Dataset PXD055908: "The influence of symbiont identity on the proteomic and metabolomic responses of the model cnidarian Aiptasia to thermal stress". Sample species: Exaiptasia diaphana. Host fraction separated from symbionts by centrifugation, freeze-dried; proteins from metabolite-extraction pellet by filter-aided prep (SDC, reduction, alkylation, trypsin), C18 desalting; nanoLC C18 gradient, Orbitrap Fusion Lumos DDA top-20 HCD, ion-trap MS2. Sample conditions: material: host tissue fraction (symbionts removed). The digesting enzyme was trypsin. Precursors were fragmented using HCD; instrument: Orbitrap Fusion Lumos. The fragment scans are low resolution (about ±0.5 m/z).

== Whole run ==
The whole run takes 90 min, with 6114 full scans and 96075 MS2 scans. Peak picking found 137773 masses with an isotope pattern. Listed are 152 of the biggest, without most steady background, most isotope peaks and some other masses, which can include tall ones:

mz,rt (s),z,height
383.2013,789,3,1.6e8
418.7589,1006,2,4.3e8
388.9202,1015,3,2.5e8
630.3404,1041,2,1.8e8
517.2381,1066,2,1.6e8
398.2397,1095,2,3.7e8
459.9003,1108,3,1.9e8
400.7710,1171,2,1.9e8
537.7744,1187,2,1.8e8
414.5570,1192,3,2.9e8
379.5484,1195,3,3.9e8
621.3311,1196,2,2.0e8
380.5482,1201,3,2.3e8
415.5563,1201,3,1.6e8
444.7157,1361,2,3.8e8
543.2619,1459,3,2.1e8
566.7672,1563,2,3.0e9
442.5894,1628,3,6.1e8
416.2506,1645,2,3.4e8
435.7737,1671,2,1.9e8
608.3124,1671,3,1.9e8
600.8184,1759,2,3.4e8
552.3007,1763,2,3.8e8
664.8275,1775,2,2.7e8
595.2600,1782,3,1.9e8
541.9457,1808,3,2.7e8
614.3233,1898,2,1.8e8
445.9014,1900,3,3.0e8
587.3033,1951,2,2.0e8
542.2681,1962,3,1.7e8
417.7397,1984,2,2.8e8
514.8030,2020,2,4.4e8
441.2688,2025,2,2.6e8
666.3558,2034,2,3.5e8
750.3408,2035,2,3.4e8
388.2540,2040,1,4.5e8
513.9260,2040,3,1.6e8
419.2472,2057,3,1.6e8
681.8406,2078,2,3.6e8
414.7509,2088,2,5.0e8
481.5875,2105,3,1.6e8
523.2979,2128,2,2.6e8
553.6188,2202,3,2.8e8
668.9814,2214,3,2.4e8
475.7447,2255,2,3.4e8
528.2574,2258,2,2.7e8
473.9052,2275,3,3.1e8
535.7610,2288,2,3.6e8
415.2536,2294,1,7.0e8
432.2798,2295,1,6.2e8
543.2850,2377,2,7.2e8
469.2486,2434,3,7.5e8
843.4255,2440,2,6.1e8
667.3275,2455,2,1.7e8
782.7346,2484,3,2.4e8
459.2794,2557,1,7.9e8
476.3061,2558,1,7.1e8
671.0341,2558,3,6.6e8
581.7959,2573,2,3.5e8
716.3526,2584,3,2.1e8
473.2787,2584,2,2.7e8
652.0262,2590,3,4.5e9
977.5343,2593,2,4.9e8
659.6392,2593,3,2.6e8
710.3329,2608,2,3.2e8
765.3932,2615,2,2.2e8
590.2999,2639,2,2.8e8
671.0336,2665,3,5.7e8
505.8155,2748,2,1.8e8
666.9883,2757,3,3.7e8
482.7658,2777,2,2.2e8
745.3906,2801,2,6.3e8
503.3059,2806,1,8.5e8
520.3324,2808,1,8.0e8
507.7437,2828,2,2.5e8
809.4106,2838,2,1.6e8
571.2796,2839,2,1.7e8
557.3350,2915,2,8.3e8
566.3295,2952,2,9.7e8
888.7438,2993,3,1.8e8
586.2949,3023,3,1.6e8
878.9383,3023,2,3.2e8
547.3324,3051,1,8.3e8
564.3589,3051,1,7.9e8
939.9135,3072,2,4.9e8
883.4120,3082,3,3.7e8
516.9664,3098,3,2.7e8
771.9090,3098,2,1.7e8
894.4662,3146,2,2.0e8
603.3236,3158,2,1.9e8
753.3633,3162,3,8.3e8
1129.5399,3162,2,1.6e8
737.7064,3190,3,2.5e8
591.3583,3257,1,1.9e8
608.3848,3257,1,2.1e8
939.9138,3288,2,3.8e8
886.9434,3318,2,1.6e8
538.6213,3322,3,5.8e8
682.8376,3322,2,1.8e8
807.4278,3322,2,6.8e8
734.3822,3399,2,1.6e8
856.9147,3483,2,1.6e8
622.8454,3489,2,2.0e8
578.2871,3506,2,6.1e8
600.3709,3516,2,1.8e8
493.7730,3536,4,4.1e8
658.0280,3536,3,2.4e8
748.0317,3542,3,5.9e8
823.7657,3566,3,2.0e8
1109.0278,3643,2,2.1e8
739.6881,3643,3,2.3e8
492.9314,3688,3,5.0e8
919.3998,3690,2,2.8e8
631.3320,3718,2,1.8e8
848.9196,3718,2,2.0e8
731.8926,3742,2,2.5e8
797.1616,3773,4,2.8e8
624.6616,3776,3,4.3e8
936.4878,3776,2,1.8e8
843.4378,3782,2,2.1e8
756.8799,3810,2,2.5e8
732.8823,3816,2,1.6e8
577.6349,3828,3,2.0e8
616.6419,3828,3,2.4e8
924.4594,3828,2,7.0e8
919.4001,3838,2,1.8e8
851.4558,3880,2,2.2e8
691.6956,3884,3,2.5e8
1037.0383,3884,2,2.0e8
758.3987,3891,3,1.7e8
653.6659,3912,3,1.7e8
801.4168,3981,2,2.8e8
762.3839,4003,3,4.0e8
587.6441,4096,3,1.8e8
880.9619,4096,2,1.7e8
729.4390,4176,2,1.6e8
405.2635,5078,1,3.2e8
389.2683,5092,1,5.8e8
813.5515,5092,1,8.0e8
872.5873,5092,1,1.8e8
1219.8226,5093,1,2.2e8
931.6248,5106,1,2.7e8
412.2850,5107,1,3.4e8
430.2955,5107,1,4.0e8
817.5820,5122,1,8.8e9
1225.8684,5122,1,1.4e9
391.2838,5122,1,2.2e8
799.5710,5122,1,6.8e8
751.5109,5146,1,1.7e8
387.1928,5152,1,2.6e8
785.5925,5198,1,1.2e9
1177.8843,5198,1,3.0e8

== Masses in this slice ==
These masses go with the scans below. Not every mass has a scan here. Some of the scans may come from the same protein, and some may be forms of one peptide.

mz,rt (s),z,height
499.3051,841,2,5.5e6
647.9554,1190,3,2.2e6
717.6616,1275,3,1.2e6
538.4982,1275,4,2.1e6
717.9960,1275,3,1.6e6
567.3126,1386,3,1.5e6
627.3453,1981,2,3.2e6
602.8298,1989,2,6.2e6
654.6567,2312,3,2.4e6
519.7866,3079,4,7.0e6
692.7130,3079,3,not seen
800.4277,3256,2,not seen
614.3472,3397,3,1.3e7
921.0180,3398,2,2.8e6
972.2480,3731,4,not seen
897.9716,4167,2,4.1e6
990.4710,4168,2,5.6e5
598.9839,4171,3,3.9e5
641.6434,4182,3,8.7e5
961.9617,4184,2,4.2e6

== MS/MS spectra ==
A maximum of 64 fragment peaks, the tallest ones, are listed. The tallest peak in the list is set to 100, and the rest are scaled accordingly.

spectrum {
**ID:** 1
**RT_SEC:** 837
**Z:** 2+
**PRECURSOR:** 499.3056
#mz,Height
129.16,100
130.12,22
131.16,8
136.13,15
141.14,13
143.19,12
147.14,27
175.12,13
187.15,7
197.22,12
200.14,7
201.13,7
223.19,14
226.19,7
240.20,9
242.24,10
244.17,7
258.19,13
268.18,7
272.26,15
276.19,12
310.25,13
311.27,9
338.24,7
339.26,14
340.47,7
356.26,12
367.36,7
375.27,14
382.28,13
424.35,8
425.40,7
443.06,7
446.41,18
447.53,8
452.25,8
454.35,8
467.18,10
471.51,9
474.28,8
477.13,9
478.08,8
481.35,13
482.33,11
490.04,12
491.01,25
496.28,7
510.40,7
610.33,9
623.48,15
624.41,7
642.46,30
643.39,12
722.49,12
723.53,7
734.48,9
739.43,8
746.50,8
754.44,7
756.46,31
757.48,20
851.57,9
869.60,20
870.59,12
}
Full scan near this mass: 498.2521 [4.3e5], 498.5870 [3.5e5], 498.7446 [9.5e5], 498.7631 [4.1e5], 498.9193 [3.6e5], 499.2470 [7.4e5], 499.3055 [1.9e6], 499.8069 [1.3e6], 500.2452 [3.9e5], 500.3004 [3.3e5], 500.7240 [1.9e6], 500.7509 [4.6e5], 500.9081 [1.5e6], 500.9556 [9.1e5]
Rank 1: KLNPAVVEK
Confidence: near certain, 99%
Protein: Ornithine aminotransferase (A0A913XSN1)
Annotated peaks: 129.16 -> y1-H2O, 147.14 -> y1, 242.24 -> b2, 258.19 -> y2-H2O, 276.19 -> y2, 338.24 -> b3-H2O, 339.26 -> b3-NH3, 356.26 -> b3, 375.27 -> y3, 474.28 -> y4, 623.48 -> b6, 642.46 -> y6, 643.39 -> y6 iso1, 722.49 -> b7, 723.53 -> b7 iso1, 739.43 -> y7-NH3, 756.46 -> y7, 851.57 -> b8, 869.60 -> y8, 870.59 -> y8 iso1

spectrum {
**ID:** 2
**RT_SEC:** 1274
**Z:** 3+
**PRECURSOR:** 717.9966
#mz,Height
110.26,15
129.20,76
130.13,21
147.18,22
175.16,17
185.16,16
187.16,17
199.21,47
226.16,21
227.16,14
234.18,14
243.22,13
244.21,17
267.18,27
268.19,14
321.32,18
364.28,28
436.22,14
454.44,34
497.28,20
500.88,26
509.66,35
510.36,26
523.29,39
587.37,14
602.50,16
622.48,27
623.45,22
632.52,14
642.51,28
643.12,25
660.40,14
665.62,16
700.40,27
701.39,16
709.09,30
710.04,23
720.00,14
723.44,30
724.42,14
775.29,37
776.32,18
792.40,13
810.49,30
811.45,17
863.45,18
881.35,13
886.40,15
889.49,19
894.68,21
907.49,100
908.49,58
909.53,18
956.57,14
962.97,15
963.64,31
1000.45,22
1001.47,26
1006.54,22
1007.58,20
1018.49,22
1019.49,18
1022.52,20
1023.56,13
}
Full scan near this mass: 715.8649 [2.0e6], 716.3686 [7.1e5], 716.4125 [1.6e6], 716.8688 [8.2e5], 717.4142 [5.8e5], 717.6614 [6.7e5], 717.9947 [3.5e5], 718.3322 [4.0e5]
Rank 1: IIHEDDYDKDPSTVSDSSK selected as M+1
Confidence: near certain, 99%
Protein: Uncharacterized protein (A0A913WPB1)
Annotated peaks: 110.26 -> H immonium, 129.20 -> y1-H2O, 147.18 -> y1, 199.21 -> a2, 234.18 -> y2, 321.32 -> y3, 364.28 -> b3, 436.22 -> y4, 454.44 -> y9^2+, 523.29 -> y5, 622.48 -> y6, 723.44 -> y7 or b6, 792.40 -> y8-H2O, 810.49 -> y8, 811.45 -> y8 iso1, 886.40 -> b7, 889.49 -> y9-H2O, 894.68 -> y16^2+, 907.49 -> y9, 908.49 -> y9 iso1, 962.97 -> y17^2+, 1001.47 -> b8, 1022.52 -> y10, 1023.56 -> y10 iso1

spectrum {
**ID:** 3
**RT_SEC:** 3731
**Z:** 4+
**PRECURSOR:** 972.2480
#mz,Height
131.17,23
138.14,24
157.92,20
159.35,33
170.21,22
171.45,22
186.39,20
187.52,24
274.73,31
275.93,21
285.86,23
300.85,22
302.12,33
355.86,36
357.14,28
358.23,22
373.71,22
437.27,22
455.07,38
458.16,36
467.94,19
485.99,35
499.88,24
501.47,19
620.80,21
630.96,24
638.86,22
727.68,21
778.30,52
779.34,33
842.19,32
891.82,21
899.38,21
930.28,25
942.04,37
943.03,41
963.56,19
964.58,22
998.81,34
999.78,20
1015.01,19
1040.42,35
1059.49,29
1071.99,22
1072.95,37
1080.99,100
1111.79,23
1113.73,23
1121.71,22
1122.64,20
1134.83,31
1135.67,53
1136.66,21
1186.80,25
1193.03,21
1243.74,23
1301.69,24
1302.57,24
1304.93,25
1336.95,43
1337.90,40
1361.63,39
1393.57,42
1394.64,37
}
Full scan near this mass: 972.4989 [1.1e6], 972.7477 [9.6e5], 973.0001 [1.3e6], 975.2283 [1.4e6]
Rank 1: ALSGGVYPVSAVLADDEVM(ox)LSIKPGQHGSTYGGNPIAAK
Confidence: very likely, 90%
Protein: Ornithine aminotransferase (A0A913XSN1)
Annotated peaks: 842.19 -> y17^2+, 891.82 -> y26^3+, 942.04 -> y19^2+, 998.81 -> y20^2+, 1015.01 -> y30^3+, 1071.99 -> y21^2+, 1072.95 -> b32^3+, 1121.71 -> y22^2+, 1134.83 -> y33^3+, 1135.67 -> y12, 1136.66 -> y12 iso1, 1243.74 -> y24^2+ or b25^2+, 1336.95 -> y26^2+, 1393.57 -> y27^2+

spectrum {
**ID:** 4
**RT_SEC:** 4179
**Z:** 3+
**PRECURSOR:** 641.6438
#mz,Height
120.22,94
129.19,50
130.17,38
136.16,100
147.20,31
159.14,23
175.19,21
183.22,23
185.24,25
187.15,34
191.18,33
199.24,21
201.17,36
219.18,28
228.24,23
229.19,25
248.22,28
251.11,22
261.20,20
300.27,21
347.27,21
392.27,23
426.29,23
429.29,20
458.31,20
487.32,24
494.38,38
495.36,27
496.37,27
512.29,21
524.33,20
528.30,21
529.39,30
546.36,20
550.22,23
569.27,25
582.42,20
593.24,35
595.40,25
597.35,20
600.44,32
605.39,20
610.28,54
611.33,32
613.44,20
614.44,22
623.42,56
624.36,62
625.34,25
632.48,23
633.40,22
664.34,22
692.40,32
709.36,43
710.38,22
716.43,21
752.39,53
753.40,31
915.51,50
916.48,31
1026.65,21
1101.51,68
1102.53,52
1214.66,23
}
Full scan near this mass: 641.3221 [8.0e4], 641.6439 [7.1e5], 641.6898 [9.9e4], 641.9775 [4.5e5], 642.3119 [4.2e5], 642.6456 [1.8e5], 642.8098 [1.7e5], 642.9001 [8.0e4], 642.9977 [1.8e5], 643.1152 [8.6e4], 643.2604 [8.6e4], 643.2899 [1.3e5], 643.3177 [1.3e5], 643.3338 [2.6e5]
Rank 1: AFYNNVLGEYEEFVTK
Confidence: near certain, 99%
Protein: Ornithine aminotransferase (A0A913XSN1)
Annotated peaks: 120.22 -> F immonium, 129.19 -> y1-H2O, 136.16 -> Y immonium, 147.20 -> y1, 191.18 -> a2, 201.17 -> b2-H2O, 219.18 -> b2, 248.22 -> y2, 347.27 -> y3, 458.31 -> y7^2+, 494.38 -> y4, 593.24 -> b5-NH3, 605.39 -> y5-H2O, 610.28 -> b5, 623.42 -> y5, 692.40 -> b6-NH3, 709.36 -> b6, 710.38 -> b6 iso1, 752.39 -> y6, 753.40 -> y6 iso1, 915.51 -> y7, 916.48 -> y7 iso1, 1101.51 -> y9, 1102.53 -> y9 iso1, 1214.66 -> y10

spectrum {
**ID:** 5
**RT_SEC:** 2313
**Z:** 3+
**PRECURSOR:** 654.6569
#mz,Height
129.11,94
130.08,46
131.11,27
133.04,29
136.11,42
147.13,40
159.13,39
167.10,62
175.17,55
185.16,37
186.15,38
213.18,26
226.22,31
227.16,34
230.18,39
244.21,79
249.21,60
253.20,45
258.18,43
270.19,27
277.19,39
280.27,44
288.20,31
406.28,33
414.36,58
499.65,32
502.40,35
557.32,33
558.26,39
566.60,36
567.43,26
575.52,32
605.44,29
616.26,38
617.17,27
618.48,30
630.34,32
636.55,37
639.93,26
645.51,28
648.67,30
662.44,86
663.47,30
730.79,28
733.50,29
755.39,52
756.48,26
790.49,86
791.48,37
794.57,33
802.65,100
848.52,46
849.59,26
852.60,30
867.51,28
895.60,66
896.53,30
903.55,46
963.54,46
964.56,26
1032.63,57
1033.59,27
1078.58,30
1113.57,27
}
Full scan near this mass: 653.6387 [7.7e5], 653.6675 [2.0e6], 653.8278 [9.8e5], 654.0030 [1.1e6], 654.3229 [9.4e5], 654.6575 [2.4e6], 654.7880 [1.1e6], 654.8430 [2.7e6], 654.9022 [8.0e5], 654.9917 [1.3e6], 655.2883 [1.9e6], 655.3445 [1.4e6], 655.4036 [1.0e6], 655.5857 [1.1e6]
Rank 1: LRPSEGDKDDWC(cam)TLIR selected as M+1
Confidence: near certain, 99%
Protein: Uncharacterized protein (A0A913WPB1)
Annotated peaks: 159.13 -> W immonium, 175.17 -> y1, 270.19 -> b2, 288.20 -> y2, 502.40 -> y4, 557.32 -> b10^2+, 648.67 -> precursor-H2O^3+, 662.44 -> y5, 663.47 -> y5 iso1, 730.79 -> b12^2+, 755.39 -> b7, 756.48 -> b7 iso1, 848.52 -> y6, 849.59 -> y6 iso1, 963.54 -> y7, 964.56 -> y7 iso1, 1078.58 -> y8, 1113.57 -> b10

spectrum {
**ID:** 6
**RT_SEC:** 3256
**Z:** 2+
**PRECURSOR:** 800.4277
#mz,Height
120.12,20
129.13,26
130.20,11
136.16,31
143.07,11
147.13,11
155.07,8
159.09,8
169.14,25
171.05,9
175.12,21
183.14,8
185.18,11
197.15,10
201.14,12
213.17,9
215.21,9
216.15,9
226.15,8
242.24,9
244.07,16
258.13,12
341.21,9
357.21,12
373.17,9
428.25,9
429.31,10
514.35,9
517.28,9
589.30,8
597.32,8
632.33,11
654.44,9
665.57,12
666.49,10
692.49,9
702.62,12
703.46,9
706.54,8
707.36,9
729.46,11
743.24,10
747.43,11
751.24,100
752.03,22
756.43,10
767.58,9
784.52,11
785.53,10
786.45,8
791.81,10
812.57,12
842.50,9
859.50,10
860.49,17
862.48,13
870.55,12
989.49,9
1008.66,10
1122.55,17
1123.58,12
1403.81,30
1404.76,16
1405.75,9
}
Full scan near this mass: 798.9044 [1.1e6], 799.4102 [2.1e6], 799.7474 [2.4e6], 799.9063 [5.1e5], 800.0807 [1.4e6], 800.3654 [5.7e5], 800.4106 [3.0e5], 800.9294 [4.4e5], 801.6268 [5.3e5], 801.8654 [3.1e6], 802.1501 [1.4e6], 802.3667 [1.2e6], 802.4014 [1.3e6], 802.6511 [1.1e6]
Rank 1: VPPAINQFTQTLDR
Confidence: very likely, 90%
Protein: 60S ribosomal protein L7a (A0A913YCB9)
Annotated peaks: 120.12 -> F immonium, 169.14 -> a2, 175.12 -> y1, 197.15 -> b2, 632.33 -> y5, 751.24 -> y13^2+, 862.48 -> y7-H2O, 1008.66 -> y8, 1122.55 -> y9, 1123.58 -> y9 iso1, 1403.81 -> y12, 1404.76 -> y12 iso1

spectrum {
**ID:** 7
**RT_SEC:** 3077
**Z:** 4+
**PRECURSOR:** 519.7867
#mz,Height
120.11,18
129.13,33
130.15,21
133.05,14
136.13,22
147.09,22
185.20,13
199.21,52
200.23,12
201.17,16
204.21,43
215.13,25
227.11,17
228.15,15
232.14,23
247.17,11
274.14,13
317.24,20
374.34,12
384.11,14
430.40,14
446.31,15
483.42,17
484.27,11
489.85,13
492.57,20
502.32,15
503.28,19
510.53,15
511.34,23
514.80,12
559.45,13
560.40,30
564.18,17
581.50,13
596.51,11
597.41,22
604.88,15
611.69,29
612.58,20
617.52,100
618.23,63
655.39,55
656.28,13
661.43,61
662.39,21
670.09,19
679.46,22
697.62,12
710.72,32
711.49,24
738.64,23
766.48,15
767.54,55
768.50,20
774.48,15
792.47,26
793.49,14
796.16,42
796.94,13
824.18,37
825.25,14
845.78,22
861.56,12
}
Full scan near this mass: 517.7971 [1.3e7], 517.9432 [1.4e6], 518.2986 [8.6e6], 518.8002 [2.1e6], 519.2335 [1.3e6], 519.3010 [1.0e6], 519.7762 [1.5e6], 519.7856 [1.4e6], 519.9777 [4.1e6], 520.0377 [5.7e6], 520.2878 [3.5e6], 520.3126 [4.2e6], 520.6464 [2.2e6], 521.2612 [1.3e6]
Rank 1: LLC(cam)VDHDNVRPDLVILGK
Confidence: near certain, 99%
Protein: Ornithine aminotransferase (A0A913XSN1)
Annotated peaks: 129.13 -> y1-H2O, 147.09 -> y1, 199.21 -> a2, 204.21 -> y2, 227.11 -> b2, 317.24 -> y3, 430.40 -> y4, 617.52 -> y16^3+, 655.39 -> y17^3+, 670.09 -> y12^2+, 738.64 -> y13^2+, 774.48 -> b13^2+, 796.16 -> y14^2+, 824.18 -> b14^2+, 845.78 -> y15^2+

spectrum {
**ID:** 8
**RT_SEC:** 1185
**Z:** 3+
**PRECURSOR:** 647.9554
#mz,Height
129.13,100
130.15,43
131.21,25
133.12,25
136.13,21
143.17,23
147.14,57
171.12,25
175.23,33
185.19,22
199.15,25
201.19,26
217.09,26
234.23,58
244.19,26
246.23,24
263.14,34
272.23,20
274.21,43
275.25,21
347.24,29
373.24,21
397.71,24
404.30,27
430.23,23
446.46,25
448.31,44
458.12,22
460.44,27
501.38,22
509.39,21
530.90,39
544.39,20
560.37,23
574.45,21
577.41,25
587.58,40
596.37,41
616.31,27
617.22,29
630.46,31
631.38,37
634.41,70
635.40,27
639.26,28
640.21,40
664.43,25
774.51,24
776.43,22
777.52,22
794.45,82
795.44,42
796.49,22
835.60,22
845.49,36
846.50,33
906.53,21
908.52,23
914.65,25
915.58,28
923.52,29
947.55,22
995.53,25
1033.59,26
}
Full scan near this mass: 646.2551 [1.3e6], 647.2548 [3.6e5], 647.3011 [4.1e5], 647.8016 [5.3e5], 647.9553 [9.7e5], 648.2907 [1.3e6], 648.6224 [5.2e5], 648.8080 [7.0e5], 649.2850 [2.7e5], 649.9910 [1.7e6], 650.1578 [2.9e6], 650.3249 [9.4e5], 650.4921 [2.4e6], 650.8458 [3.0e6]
Rank 1: IC(cam)VKDDGGSSEC(cam)GETISK
Confidence: near certain, 99%
Protein: Uncharacterized protein (A0A913WPB1)
Annotated peaks: 129.13 -> y1-H2O, 147.14 -> y1, 234.23 -> y2, 246.23 -> a2, 274.21 -> b2, 347.24 -> y3, 373.24 -> b3, 397.71 -> y7^2+, 448.31 -> y4, 501.38 -> b4, 560.37 -> y5-NH3, 577.41 -> y5, 616.31 -> b5 or y6-H2O, 634.41 -> y6, 635.40 -> y6 iso1, 776.43 -> y7-H2O or y15-H2O^2+, 794.45 -> y7, 795.44 -> y7 iso1, 845.49 -> b8, 923.52 -> y8

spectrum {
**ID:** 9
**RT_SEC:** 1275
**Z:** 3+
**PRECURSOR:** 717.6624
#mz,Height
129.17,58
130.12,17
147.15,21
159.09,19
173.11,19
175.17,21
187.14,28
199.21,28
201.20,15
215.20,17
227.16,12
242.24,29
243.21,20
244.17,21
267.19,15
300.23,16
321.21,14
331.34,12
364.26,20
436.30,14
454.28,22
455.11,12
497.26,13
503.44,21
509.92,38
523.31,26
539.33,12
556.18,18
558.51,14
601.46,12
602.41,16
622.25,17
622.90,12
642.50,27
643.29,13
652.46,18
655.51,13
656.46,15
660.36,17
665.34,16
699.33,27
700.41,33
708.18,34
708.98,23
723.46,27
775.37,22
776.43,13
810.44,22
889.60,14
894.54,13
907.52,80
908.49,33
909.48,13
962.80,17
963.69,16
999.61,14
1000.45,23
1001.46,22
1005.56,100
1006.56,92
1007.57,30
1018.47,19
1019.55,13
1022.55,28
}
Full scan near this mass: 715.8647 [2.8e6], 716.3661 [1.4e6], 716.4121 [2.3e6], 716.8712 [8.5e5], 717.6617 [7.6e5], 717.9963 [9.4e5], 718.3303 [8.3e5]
Rank 1: IIHEDDYDKDPSTVSDSSK
Confidence: near certain, 99%
Protein: Uncharacterized protein (A0A913WPB1)
Annotated peaks: 129.17 -> y1-H2O, 147.15 -> y1, 199.21 -> a2, 227.16 -> b2, 321.21 -> y3, 364.26 -> b3, 436.30 -> y4, 454.28 -> y9^2+, 523.31 -> y5, 622.90 -> b10^2+, 723.46 -> y7, 810.44 -> y8, 894.54 -> y16^2+, 907.52 -> y9, 908.49 -> y9 iso1, 1005.56 -> y10-NH3, 1022.55 -> y10

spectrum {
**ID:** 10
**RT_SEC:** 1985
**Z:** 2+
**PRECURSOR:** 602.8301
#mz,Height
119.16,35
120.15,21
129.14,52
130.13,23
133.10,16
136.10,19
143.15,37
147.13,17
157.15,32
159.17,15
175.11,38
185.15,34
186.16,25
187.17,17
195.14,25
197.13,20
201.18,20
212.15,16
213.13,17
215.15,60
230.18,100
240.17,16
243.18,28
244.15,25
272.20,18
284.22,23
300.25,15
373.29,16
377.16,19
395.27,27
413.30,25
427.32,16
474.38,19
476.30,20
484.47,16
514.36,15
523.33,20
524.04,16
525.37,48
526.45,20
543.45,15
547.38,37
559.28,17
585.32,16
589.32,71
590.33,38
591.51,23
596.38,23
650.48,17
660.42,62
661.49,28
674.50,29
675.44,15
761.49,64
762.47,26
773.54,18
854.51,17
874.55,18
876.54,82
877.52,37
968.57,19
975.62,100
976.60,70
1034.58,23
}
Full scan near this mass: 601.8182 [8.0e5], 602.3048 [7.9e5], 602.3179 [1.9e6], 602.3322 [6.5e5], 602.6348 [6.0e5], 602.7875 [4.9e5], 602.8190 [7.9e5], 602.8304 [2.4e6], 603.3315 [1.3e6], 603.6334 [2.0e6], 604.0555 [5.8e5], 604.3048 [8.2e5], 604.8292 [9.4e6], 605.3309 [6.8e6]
Rank 1: TQVDTLALTSR
Confidence: near certain, 99%
Protein: Ornithine aminotransferase (A0A913XSN1)
Annotated peaks: 157.15 -> y1-H2O, 175.11 -> y1, 212.15 -> b2-H2O, 213.13 -> b2-NH3, 230.18 -> b2, 427.32 -> b4-NH3, 476.30 -> y4, 547.38 -> y5, 660.42 -> y6, 661.49 -> y6 iso1, 761.49 -> y7, 762.47 -> y7 iso1, 876.54 -> y8, 877.52 -> y8 iso1, 975.62 -> y9, 976.60 -> y9 iso1

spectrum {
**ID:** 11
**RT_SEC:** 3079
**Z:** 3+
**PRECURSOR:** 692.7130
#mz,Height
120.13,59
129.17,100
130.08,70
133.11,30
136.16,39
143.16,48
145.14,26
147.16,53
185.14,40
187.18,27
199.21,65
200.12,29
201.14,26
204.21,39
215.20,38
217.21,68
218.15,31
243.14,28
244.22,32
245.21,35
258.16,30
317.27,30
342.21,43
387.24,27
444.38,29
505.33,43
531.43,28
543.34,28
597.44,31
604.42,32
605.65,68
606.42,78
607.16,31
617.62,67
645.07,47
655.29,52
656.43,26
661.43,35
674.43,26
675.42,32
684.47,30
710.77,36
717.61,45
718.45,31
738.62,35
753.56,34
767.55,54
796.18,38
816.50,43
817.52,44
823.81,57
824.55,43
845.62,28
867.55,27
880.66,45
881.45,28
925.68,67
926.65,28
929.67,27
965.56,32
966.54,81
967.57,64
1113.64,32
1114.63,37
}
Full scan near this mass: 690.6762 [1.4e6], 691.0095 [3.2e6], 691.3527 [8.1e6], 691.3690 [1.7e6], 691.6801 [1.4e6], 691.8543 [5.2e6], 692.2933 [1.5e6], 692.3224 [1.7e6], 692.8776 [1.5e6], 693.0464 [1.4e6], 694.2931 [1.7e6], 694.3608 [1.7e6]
The same neutral mass as scan 7, in a different charge state and at about the same time. The peaks in common include that scan's y1, y2, y3, y13^2+, y14^2+, y15^2+, y16^3+ and y17^3+.
Rank 1: LLC(cam)VDHDNVRPDLVILGK
Confidence: near certain, 98%
Protein: Ornithine aminotransferase (A0A913XSN1)
Annotated peaks: 147.16 -> y1, 187.18 -> y2-NH3, 199.21 -> a2, 204.21 -> y2, 317.27 -> y3, 387.24 -> b3, 531.43 -> y14^3+, 617.62 -> y16^3+, 655.29 -> y17^3+, 738.62 -> y13^2+, 796.18 -> y14^2+, 823.81 -> b14^2+, 845.62 -> y15^2+, 880.66 -> b15^2+, 925.68 -> y16^2+, 965.56 -> b17^2+

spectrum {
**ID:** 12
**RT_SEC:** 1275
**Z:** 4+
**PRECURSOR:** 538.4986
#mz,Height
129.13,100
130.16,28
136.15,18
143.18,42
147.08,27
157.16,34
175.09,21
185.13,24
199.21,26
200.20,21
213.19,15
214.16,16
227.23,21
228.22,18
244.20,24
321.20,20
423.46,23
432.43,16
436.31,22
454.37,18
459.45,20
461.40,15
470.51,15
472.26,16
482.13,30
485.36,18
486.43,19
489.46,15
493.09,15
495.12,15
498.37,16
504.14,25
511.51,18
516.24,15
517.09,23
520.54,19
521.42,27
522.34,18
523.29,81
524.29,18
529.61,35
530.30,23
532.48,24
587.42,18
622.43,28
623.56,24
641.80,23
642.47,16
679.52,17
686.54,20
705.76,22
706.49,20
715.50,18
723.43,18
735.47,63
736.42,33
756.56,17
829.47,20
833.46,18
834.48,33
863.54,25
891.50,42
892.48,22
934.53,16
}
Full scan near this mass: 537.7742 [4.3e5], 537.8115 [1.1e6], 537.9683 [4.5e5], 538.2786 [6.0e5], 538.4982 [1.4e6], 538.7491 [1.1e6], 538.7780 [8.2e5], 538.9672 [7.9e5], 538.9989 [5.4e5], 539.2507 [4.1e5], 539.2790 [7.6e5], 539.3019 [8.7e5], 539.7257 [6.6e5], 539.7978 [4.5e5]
Same neutral mass as scan 9, at another charge and at about the same time. Recurring here: scan 9's b2, y1, y3, y4, y5 and y9^2+.
Rank 1: IIHEDDYDKDPSTVSDSSK
Confidence: near certain, 99%
Protein: Uncharacterized protein (A0A913WPB1)
Annotated peaks: 129.13 -> y1-H2O, 136.15 -> Y immonium, 147.08 -> y1, 199.21 -> a2, 227.23 -> b2, 321.20 -> y3, 436.31 -> y4, 454.37 -> y9^2+, 523.29 -> y5, 524.29 -> y5 iso1, 622.43 -> y6, 723.43 -> y7 or b6

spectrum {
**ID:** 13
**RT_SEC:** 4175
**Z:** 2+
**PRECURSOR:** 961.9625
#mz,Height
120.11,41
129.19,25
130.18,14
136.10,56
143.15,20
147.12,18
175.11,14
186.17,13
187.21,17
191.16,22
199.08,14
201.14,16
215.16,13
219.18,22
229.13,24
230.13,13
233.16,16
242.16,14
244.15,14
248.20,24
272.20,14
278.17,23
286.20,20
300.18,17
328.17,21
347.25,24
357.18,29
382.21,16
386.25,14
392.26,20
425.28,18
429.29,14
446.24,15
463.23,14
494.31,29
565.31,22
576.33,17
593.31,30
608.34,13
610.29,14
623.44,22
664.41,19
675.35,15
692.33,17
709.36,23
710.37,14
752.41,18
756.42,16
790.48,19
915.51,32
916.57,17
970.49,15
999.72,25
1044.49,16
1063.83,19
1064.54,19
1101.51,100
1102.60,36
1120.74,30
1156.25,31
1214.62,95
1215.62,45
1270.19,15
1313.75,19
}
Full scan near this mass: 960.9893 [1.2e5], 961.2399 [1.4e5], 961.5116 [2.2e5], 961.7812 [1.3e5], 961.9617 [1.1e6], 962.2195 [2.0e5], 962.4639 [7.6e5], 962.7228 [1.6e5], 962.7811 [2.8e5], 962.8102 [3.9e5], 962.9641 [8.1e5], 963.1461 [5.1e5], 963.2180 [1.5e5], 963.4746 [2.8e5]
Same neutral mass as scan 4, in a different charge state and at about the same time. Recurring here: that scan's y2, y3, y4, y5, y6, y7, y9 and y10.
Rank 1: AFYNNVLGEYEEFVTK
Confidence: near certain, 99%
Protein: Ornithine aminotransferase (A0A913XSN1)
Annotated peaks: 120.11 -> F immonium, 129.19 -> y1-H2O, 136.10 -> Y immonium, 147.12 -> y1, 191.16 -> a2, 201.14 -> b2-H2O, 219.18 -> b2, 248.20 -> y2, 347.25 -> y3, 382.21 -> b3, 494.31 -> y4, 593.31 -> b5-NH3, 610.29 -> b5, 623.44 -> y5, 692.33 -> b6-NH3, 709.36 -> b6, 710.37 -> b6 iso1, 752.41 -> y6, 915.51 -> y7, 916.57 -> y7 iso1, 1044.49 -> y8, 1101.51 -> y9, 1102.60 -> y9 iso1, 1214.62 -> y10, 1215.62 -> y10 iso1, 1313.75 -> y11

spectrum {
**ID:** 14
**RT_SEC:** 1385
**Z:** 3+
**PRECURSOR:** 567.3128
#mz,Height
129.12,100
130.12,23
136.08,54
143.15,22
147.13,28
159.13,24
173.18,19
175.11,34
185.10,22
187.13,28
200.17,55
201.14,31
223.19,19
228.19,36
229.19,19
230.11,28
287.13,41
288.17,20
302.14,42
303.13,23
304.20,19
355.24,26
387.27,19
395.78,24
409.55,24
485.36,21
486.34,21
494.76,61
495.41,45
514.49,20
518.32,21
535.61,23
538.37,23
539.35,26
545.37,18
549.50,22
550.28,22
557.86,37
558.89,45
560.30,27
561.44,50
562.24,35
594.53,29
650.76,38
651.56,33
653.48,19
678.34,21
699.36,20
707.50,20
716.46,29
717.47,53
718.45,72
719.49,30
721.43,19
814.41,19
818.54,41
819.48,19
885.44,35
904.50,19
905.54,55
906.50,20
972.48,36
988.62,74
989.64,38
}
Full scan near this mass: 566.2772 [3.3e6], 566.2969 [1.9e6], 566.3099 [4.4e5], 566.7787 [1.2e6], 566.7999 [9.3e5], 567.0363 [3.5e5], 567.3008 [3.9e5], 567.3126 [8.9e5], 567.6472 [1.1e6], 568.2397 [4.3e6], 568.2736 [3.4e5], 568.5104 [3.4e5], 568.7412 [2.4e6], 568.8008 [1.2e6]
Rank 1: DNGLLAKPTHDHIIR
Confidence: near certain, 99%
Protein: Ornithine aminotransferase (A0A913XSN1)
Annotated peaks: 175.11 -> y1, 230.11 -> b2, 287.13 -> b3, 395.78 -> y6^2+, 494.76 -> y8^2+, 538.37 -> y4, 558.89 -> y9^2+, 561.44 -> precursor-H2O^3+, 594.53 -> y10^2+, 650.76 -> y11^2+ or b12^2+, 653.48 -> y5, 988.62 -> y8, 989.64 -> y8 iso1

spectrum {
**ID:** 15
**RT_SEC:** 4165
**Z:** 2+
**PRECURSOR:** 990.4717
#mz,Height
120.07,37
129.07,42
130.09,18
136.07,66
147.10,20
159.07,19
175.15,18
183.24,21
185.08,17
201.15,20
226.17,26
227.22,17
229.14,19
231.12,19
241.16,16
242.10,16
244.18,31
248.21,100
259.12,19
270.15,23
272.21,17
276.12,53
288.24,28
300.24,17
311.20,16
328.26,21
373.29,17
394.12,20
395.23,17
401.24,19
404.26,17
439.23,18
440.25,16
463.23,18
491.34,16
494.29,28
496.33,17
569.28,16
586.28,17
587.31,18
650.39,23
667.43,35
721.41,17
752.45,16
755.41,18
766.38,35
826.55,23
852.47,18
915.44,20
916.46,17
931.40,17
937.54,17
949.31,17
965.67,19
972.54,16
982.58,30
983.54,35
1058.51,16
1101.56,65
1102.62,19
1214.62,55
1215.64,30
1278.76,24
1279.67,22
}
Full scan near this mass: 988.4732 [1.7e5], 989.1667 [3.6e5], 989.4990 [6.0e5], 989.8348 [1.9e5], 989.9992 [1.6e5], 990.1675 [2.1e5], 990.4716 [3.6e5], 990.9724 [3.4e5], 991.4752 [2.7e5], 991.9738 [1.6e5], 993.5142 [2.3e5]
Relative to scan 13, this peptide measures about 57.02 Da heavier. The peaks in common include scan 13's y1, y2, y4, y6, y7, y9 and y10. Moved by the same mass: scan 13's b2 to 276.12, b3 to 439.23, b5 to 667.43, b6 to 766.38.
Rank 1: (cam)-AFYNNVLGEYEEFVTK
Confidence: likely, 80%
Protein: Ornithine aminotransferase (A0A913XSN1), if the peptide is right
Annotated peaks: 120.07 -> F immonium, 129.07 -> b1, 136.07 -> Y immonium, 147.10 -> y1, 231.12 -> y2-NH3, 248.21 -> y2, 276.12 -> b2, 439.23 -> b3, 494.29 -> y4, 667.43 -> b5, 752.45 -> y6, 766.38 -> b6, 915.44 -> y7, 1101.56 -> y9, 1102.62 -> y9 iso1, 1214.62 -> y10, 1215.64 -> y10 iso1

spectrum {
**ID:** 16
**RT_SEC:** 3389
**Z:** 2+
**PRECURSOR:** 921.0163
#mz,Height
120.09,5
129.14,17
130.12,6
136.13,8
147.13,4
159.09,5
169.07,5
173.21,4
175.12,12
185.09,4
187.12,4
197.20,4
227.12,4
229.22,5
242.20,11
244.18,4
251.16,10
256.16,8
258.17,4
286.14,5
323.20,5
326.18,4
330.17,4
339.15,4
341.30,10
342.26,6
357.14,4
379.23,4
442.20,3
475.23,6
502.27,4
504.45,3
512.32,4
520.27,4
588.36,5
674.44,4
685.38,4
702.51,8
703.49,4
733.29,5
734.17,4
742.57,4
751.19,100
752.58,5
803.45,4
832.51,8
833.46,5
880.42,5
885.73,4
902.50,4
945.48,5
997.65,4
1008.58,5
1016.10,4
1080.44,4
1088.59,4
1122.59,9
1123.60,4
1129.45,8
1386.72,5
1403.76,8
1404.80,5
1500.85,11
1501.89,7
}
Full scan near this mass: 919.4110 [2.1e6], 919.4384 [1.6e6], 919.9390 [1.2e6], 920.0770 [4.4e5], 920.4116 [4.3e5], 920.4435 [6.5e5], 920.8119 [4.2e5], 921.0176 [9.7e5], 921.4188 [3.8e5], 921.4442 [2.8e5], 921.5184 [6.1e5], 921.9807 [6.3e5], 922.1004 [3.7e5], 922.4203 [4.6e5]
Against scan 6, this peptide measures about 241.18 Da heavier. The peaks in common include that scan's y1, y8, y9, y12 and y13^2+.
Rank 1: LKVPPAINQFTQTLDR
Confidence: near certain, 99%
Protein: 60S ribosomal protein L7a (A0A913YCB9)
Annotated peaks: 120.09 -> F immonium, 175.12 -> y1, 242.20 -> b2, 323.20 -> b3-H2O, 341.30 -> b3, 504.45 -> y4, 588.36 -> b6-H2O, 702.51 -> b7-NH3, 703.49 -> b7-NH3 iso1, 733.29 -> y6, 751.19 -> y13^2+, 880.42 -> y7, 1008.58 -> y8, 1122.59 -> y9, 1123.60 -> y9 iso1, 1386.72 -> y12-NH3, 1403.76 -> y12, 1404.80 -> y12 iso1, 1500.85 -> y13, 1501.89 -> y13 iso1

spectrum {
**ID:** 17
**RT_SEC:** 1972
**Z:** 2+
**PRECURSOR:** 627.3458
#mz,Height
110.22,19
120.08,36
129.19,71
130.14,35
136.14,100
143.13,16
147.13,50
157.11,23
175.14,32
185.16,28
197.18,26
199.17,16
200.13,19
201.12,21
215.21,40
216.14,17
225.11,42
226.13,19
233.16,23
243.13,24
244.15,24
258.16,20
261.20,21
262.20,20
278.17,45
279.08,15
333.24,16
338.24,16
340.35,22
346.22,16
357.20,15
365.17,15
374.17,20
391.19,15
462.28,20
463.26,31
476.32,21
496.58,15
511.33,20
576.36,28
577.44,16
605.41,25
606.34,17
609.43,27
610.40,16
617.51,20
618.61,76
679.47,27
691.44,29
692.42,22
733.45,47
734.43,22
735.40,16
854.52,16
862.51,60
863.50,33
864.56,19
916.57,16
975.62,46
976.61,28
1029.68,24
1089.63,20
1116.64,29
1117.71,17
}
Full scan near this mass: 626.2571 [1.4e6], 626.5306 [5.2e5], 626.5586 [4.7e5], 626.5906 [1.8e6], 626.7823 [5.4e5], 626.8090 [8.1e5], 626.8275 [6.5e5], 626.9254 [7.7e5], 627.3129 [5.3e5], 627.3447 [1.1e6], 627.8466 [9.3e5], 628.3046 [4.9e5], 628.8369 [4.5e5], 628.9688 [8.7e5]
Rank 1: HSLNNLIESVK
Confidence: near certain, 99%
Protein: 60S ribosomal protein L7a (A0A913YCB9)
Annotated peaks: 129.19 -> y1-H2O, 147.13 -> y1, 197.18 -> a2, 225.11 -> b2, 333.24 -> y3, 338.24 -> b3, 340.35 -> b6^2+, 462.28 -> y4, 618.61 -> precursor-H2O^2+, 679.47 -> b6, 916.57 -> y8, 1029.68 -> y9, 1089.63 -> b10-H2O, 1116.64 -> y10, 1117.71 -> y10 iso1

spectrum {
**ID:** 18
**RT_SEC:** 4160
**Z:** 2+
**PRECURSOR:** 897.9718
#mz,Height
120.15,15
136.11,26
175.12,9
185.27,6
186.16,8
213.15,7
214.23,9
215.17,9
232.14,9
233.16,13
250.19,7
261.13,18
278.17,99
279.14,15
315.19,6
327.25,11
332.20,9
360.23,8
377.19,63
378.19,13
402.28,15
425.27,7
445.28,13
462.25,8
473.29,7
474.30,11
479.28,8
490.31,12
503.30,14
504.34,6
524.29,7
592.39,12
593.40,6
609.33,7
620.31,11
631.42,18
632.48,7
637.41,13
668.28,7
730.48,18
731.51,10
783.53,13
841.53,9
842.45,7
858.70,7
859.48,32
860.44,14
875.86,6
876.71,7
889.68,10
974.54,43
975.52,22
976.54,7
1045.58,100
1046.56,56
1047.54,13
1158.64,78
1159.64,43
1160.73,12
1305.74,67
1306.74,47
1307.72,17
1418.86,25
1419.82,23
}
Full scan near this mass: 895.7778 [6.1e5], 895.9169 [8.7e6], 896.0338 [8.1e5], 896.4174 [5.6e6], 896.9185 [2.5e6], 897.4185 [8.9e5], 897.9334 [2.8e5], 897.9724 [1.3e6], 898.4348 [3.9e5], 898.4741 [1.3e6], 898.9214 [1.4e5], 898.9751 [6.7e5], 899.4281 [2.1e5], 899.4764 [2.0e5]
Rank 1: YNVLFIADEVQTGLGR
Confidence: near certain, 99%
Protein: Ornithine aminotransferase (A0A913XSN1)
Annotated peaks: 120.15 -> F immonium, 175.12 -> y1, 214.23 -> y2-H2O, 215.17 -> y2-NH3, 232.14 -> y2, 250.19 -> a2, 261.13 -> b2-NH3, 278.17 -> b2, 327.25 -> y3-H2O, 360.23 -> b3-NH3, 377.19 -> b3, 378.19 -> b3 iso1, 402.28 -> y4, 462.25 -> a4, 473.29 -> b4-NH3, 490.31 -> b4, 503.30 -> y5, 504.34 -> y5 iso1, 609.33 -> a5, 620.31 -> b5-NH3, 631.42 -> y6, 632.48 -> y6 iso1, 637.41 -> b5, 730.48 -> y7, 731.51 -> y7 iso1, 841.53 -> y8-H2O, 859.48 -> y8, 860.44 -> y8 iso1, 974.54 -> y9, 975.52 -> y9 iso1, 1045.58 -> y10, 1046.56 -> y10 iso1, 1158.64 -> y11, 1159.64 -> y11 iso1, 1305.74 -> y12, 1306.74 -> y12 iso1, 1418.86 -> y13, 1419.82 -> y13 iso1

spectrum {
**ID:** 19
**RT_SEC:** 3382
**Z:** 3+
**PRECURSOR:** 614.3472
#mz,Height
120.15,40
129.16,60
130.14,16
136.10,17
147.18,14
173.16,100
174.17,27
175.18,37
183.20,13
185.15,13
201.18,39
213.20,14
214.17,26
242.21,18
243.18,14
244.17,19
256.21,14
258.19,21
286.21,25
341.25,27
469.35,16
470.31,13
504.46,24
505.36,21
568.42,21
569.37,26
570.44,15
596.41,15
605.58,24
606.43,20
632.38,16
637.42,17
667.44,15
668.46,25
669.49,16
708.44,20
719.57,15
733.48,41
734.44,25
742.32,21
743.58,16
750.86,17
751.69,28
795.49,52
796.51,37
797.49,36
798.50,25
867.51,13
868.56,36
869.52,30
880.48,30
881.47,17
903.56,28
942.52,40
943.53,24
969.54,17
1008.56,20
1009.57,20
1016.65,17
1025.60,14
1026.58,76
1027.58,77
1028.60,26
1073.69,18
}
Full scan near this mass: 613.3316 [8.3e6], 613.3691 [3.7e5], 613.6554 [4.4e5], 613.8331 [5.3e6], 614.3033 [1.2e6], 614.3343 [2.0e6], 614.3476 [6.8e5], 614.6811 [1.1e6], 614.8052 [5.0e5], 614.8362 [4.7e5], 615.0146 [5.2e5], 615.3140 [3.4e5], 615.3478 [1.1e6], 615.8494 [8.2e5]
The same neutral mass as scan 16, at another charge and at about the same time. Shared peaks include scan 16's b2, b3, y1, y4, y6, y7, y8 and y13^2+.
Rank 1: LKVPPAINQFTQTLDR
Confidence: near certain, 99%
Protein: 60S ribosomal protein L7a (A0A913YCB9)
Annotated peaks: 120.15 -> F immonium, 175.18 -> y1, 214.17 -> a2, 242.21 -> b2, 341.25 -> b3, 504.46 -> y4, 596.41 -> b11-H2O^2+, 605.58 -> b11^2+, 632.38 -> y5, 719.57 -> b7, 733.48 -> y6, 734.44 -> y6 iso1, 750.86 -> y13^2+, 880.48 -> y7, 881.47 -> y7 iso1, 1008.56 -> y8

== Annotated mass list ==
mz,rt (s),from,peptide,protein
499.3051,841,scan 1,KLNPAVVEK,Ornithine aminotransferase (A0A913XSN1)
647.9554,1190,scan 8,IC(cam)VKDDGGSSEC(cam)GETISK,Uncharacterized protein (A0A913WPB1)
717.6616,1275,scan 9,IIHEDDYDKDPSTVSDSSK,Uncharacterized protein (A0A913WPB1)
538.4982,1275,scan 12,IIHEDDYDKDPSTVSDSSK,Uncharacterized protein (A0A913WPB1)
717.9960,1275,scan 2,IIHEDDYDKDPSTVSDSSK selected as M+1,Uncharacterized protein (A0A913WPB1)
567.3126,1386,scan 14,DNGLLAKPTHDHIIR,Ornithine aminotransferase (A0A913XSN1)
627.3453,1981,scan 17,HSLNNLIESVK,60S ribosomal protein L7a (A0A913YCB9)
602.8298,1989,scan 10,TQVDTLALTSR,Ornithine aminotransferase (A0A913XSN1)
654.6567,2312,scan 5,LRPSEGDKDDWC(cam)TLIR selected as M+1,Uncharacterized protein (A0A913WPB1)
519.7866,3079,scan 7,LLC(cam)VDHDNVRPDLVILGK,Ornithine aminotransferase (A0A913XSN1)
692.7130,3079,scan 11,LLC(cam)VDHDNVRPDLVILGK,Ornithine aminotransferase (A0A913XSN1)
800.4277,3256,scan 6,VPPAINQFTQTLDR,60S ribosomal protein L7a (A0A913YCB9)
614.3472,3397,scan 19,LKVPPAINQFTQTLDR,60S ribosomal protein L7a (A0A913YCB9)
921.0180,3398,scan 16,LKVPPAINQFTQTLDR,60S ribosomal protein L7a (A0A913YCB9)
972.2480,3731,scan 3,ALSGGVYPVSAVLADDEVM(ox)LSIKPGQHGSTYGGNPIAAK,Ornithine aminotransferase (A0A913XSN1)
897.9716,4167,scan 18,YNVLFIADEVQTGLGR,Ornithine aminotransferase (A0A913XSN1)
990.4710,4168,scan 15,(cam)-AFYNNVLGEYEEFVTK (uncertain),"Ornithine aminotransferase (A0A913XSN1), if the peptide is right"
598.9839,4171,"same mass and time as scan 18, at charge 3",YNVLFIADEVQTGLGR,Ornithine aminotransferase (A0A913XSN1)
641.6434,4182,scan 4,AFYNNVLGEYEEFVTK,Ornithine aminotransferase (A0A913XSN1)
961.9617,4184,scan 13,AFYNNVLGEYEEFVTK,Ornithine aminotransferase (A0A913XSN1)

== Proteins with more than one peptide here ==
- Scans 1, 3, 4, 7, 10, 11, 13, 14 and 18: 7 peptides of Ornithine aminotransferase (A0A913XSN1). These scans cover residues 94-120, 247-262, 266-322, 353-361 and 390-404 of its 431 residues. Scan 15 may belong here too.
- Scans 2, 5, 8, 9 and 12: 3 peptides of Uncharacterized protein (A0A913WPB1). These scans cover residues 33-51, 98-115 and 146-161 of its 208 residues.
- Scans 6, 16, 17 and 19: 3 peptides of 60S ribosomal protein L7a (A0A913YCB9). These scans cover residues 97-112 and 236-246 of its 286 residues.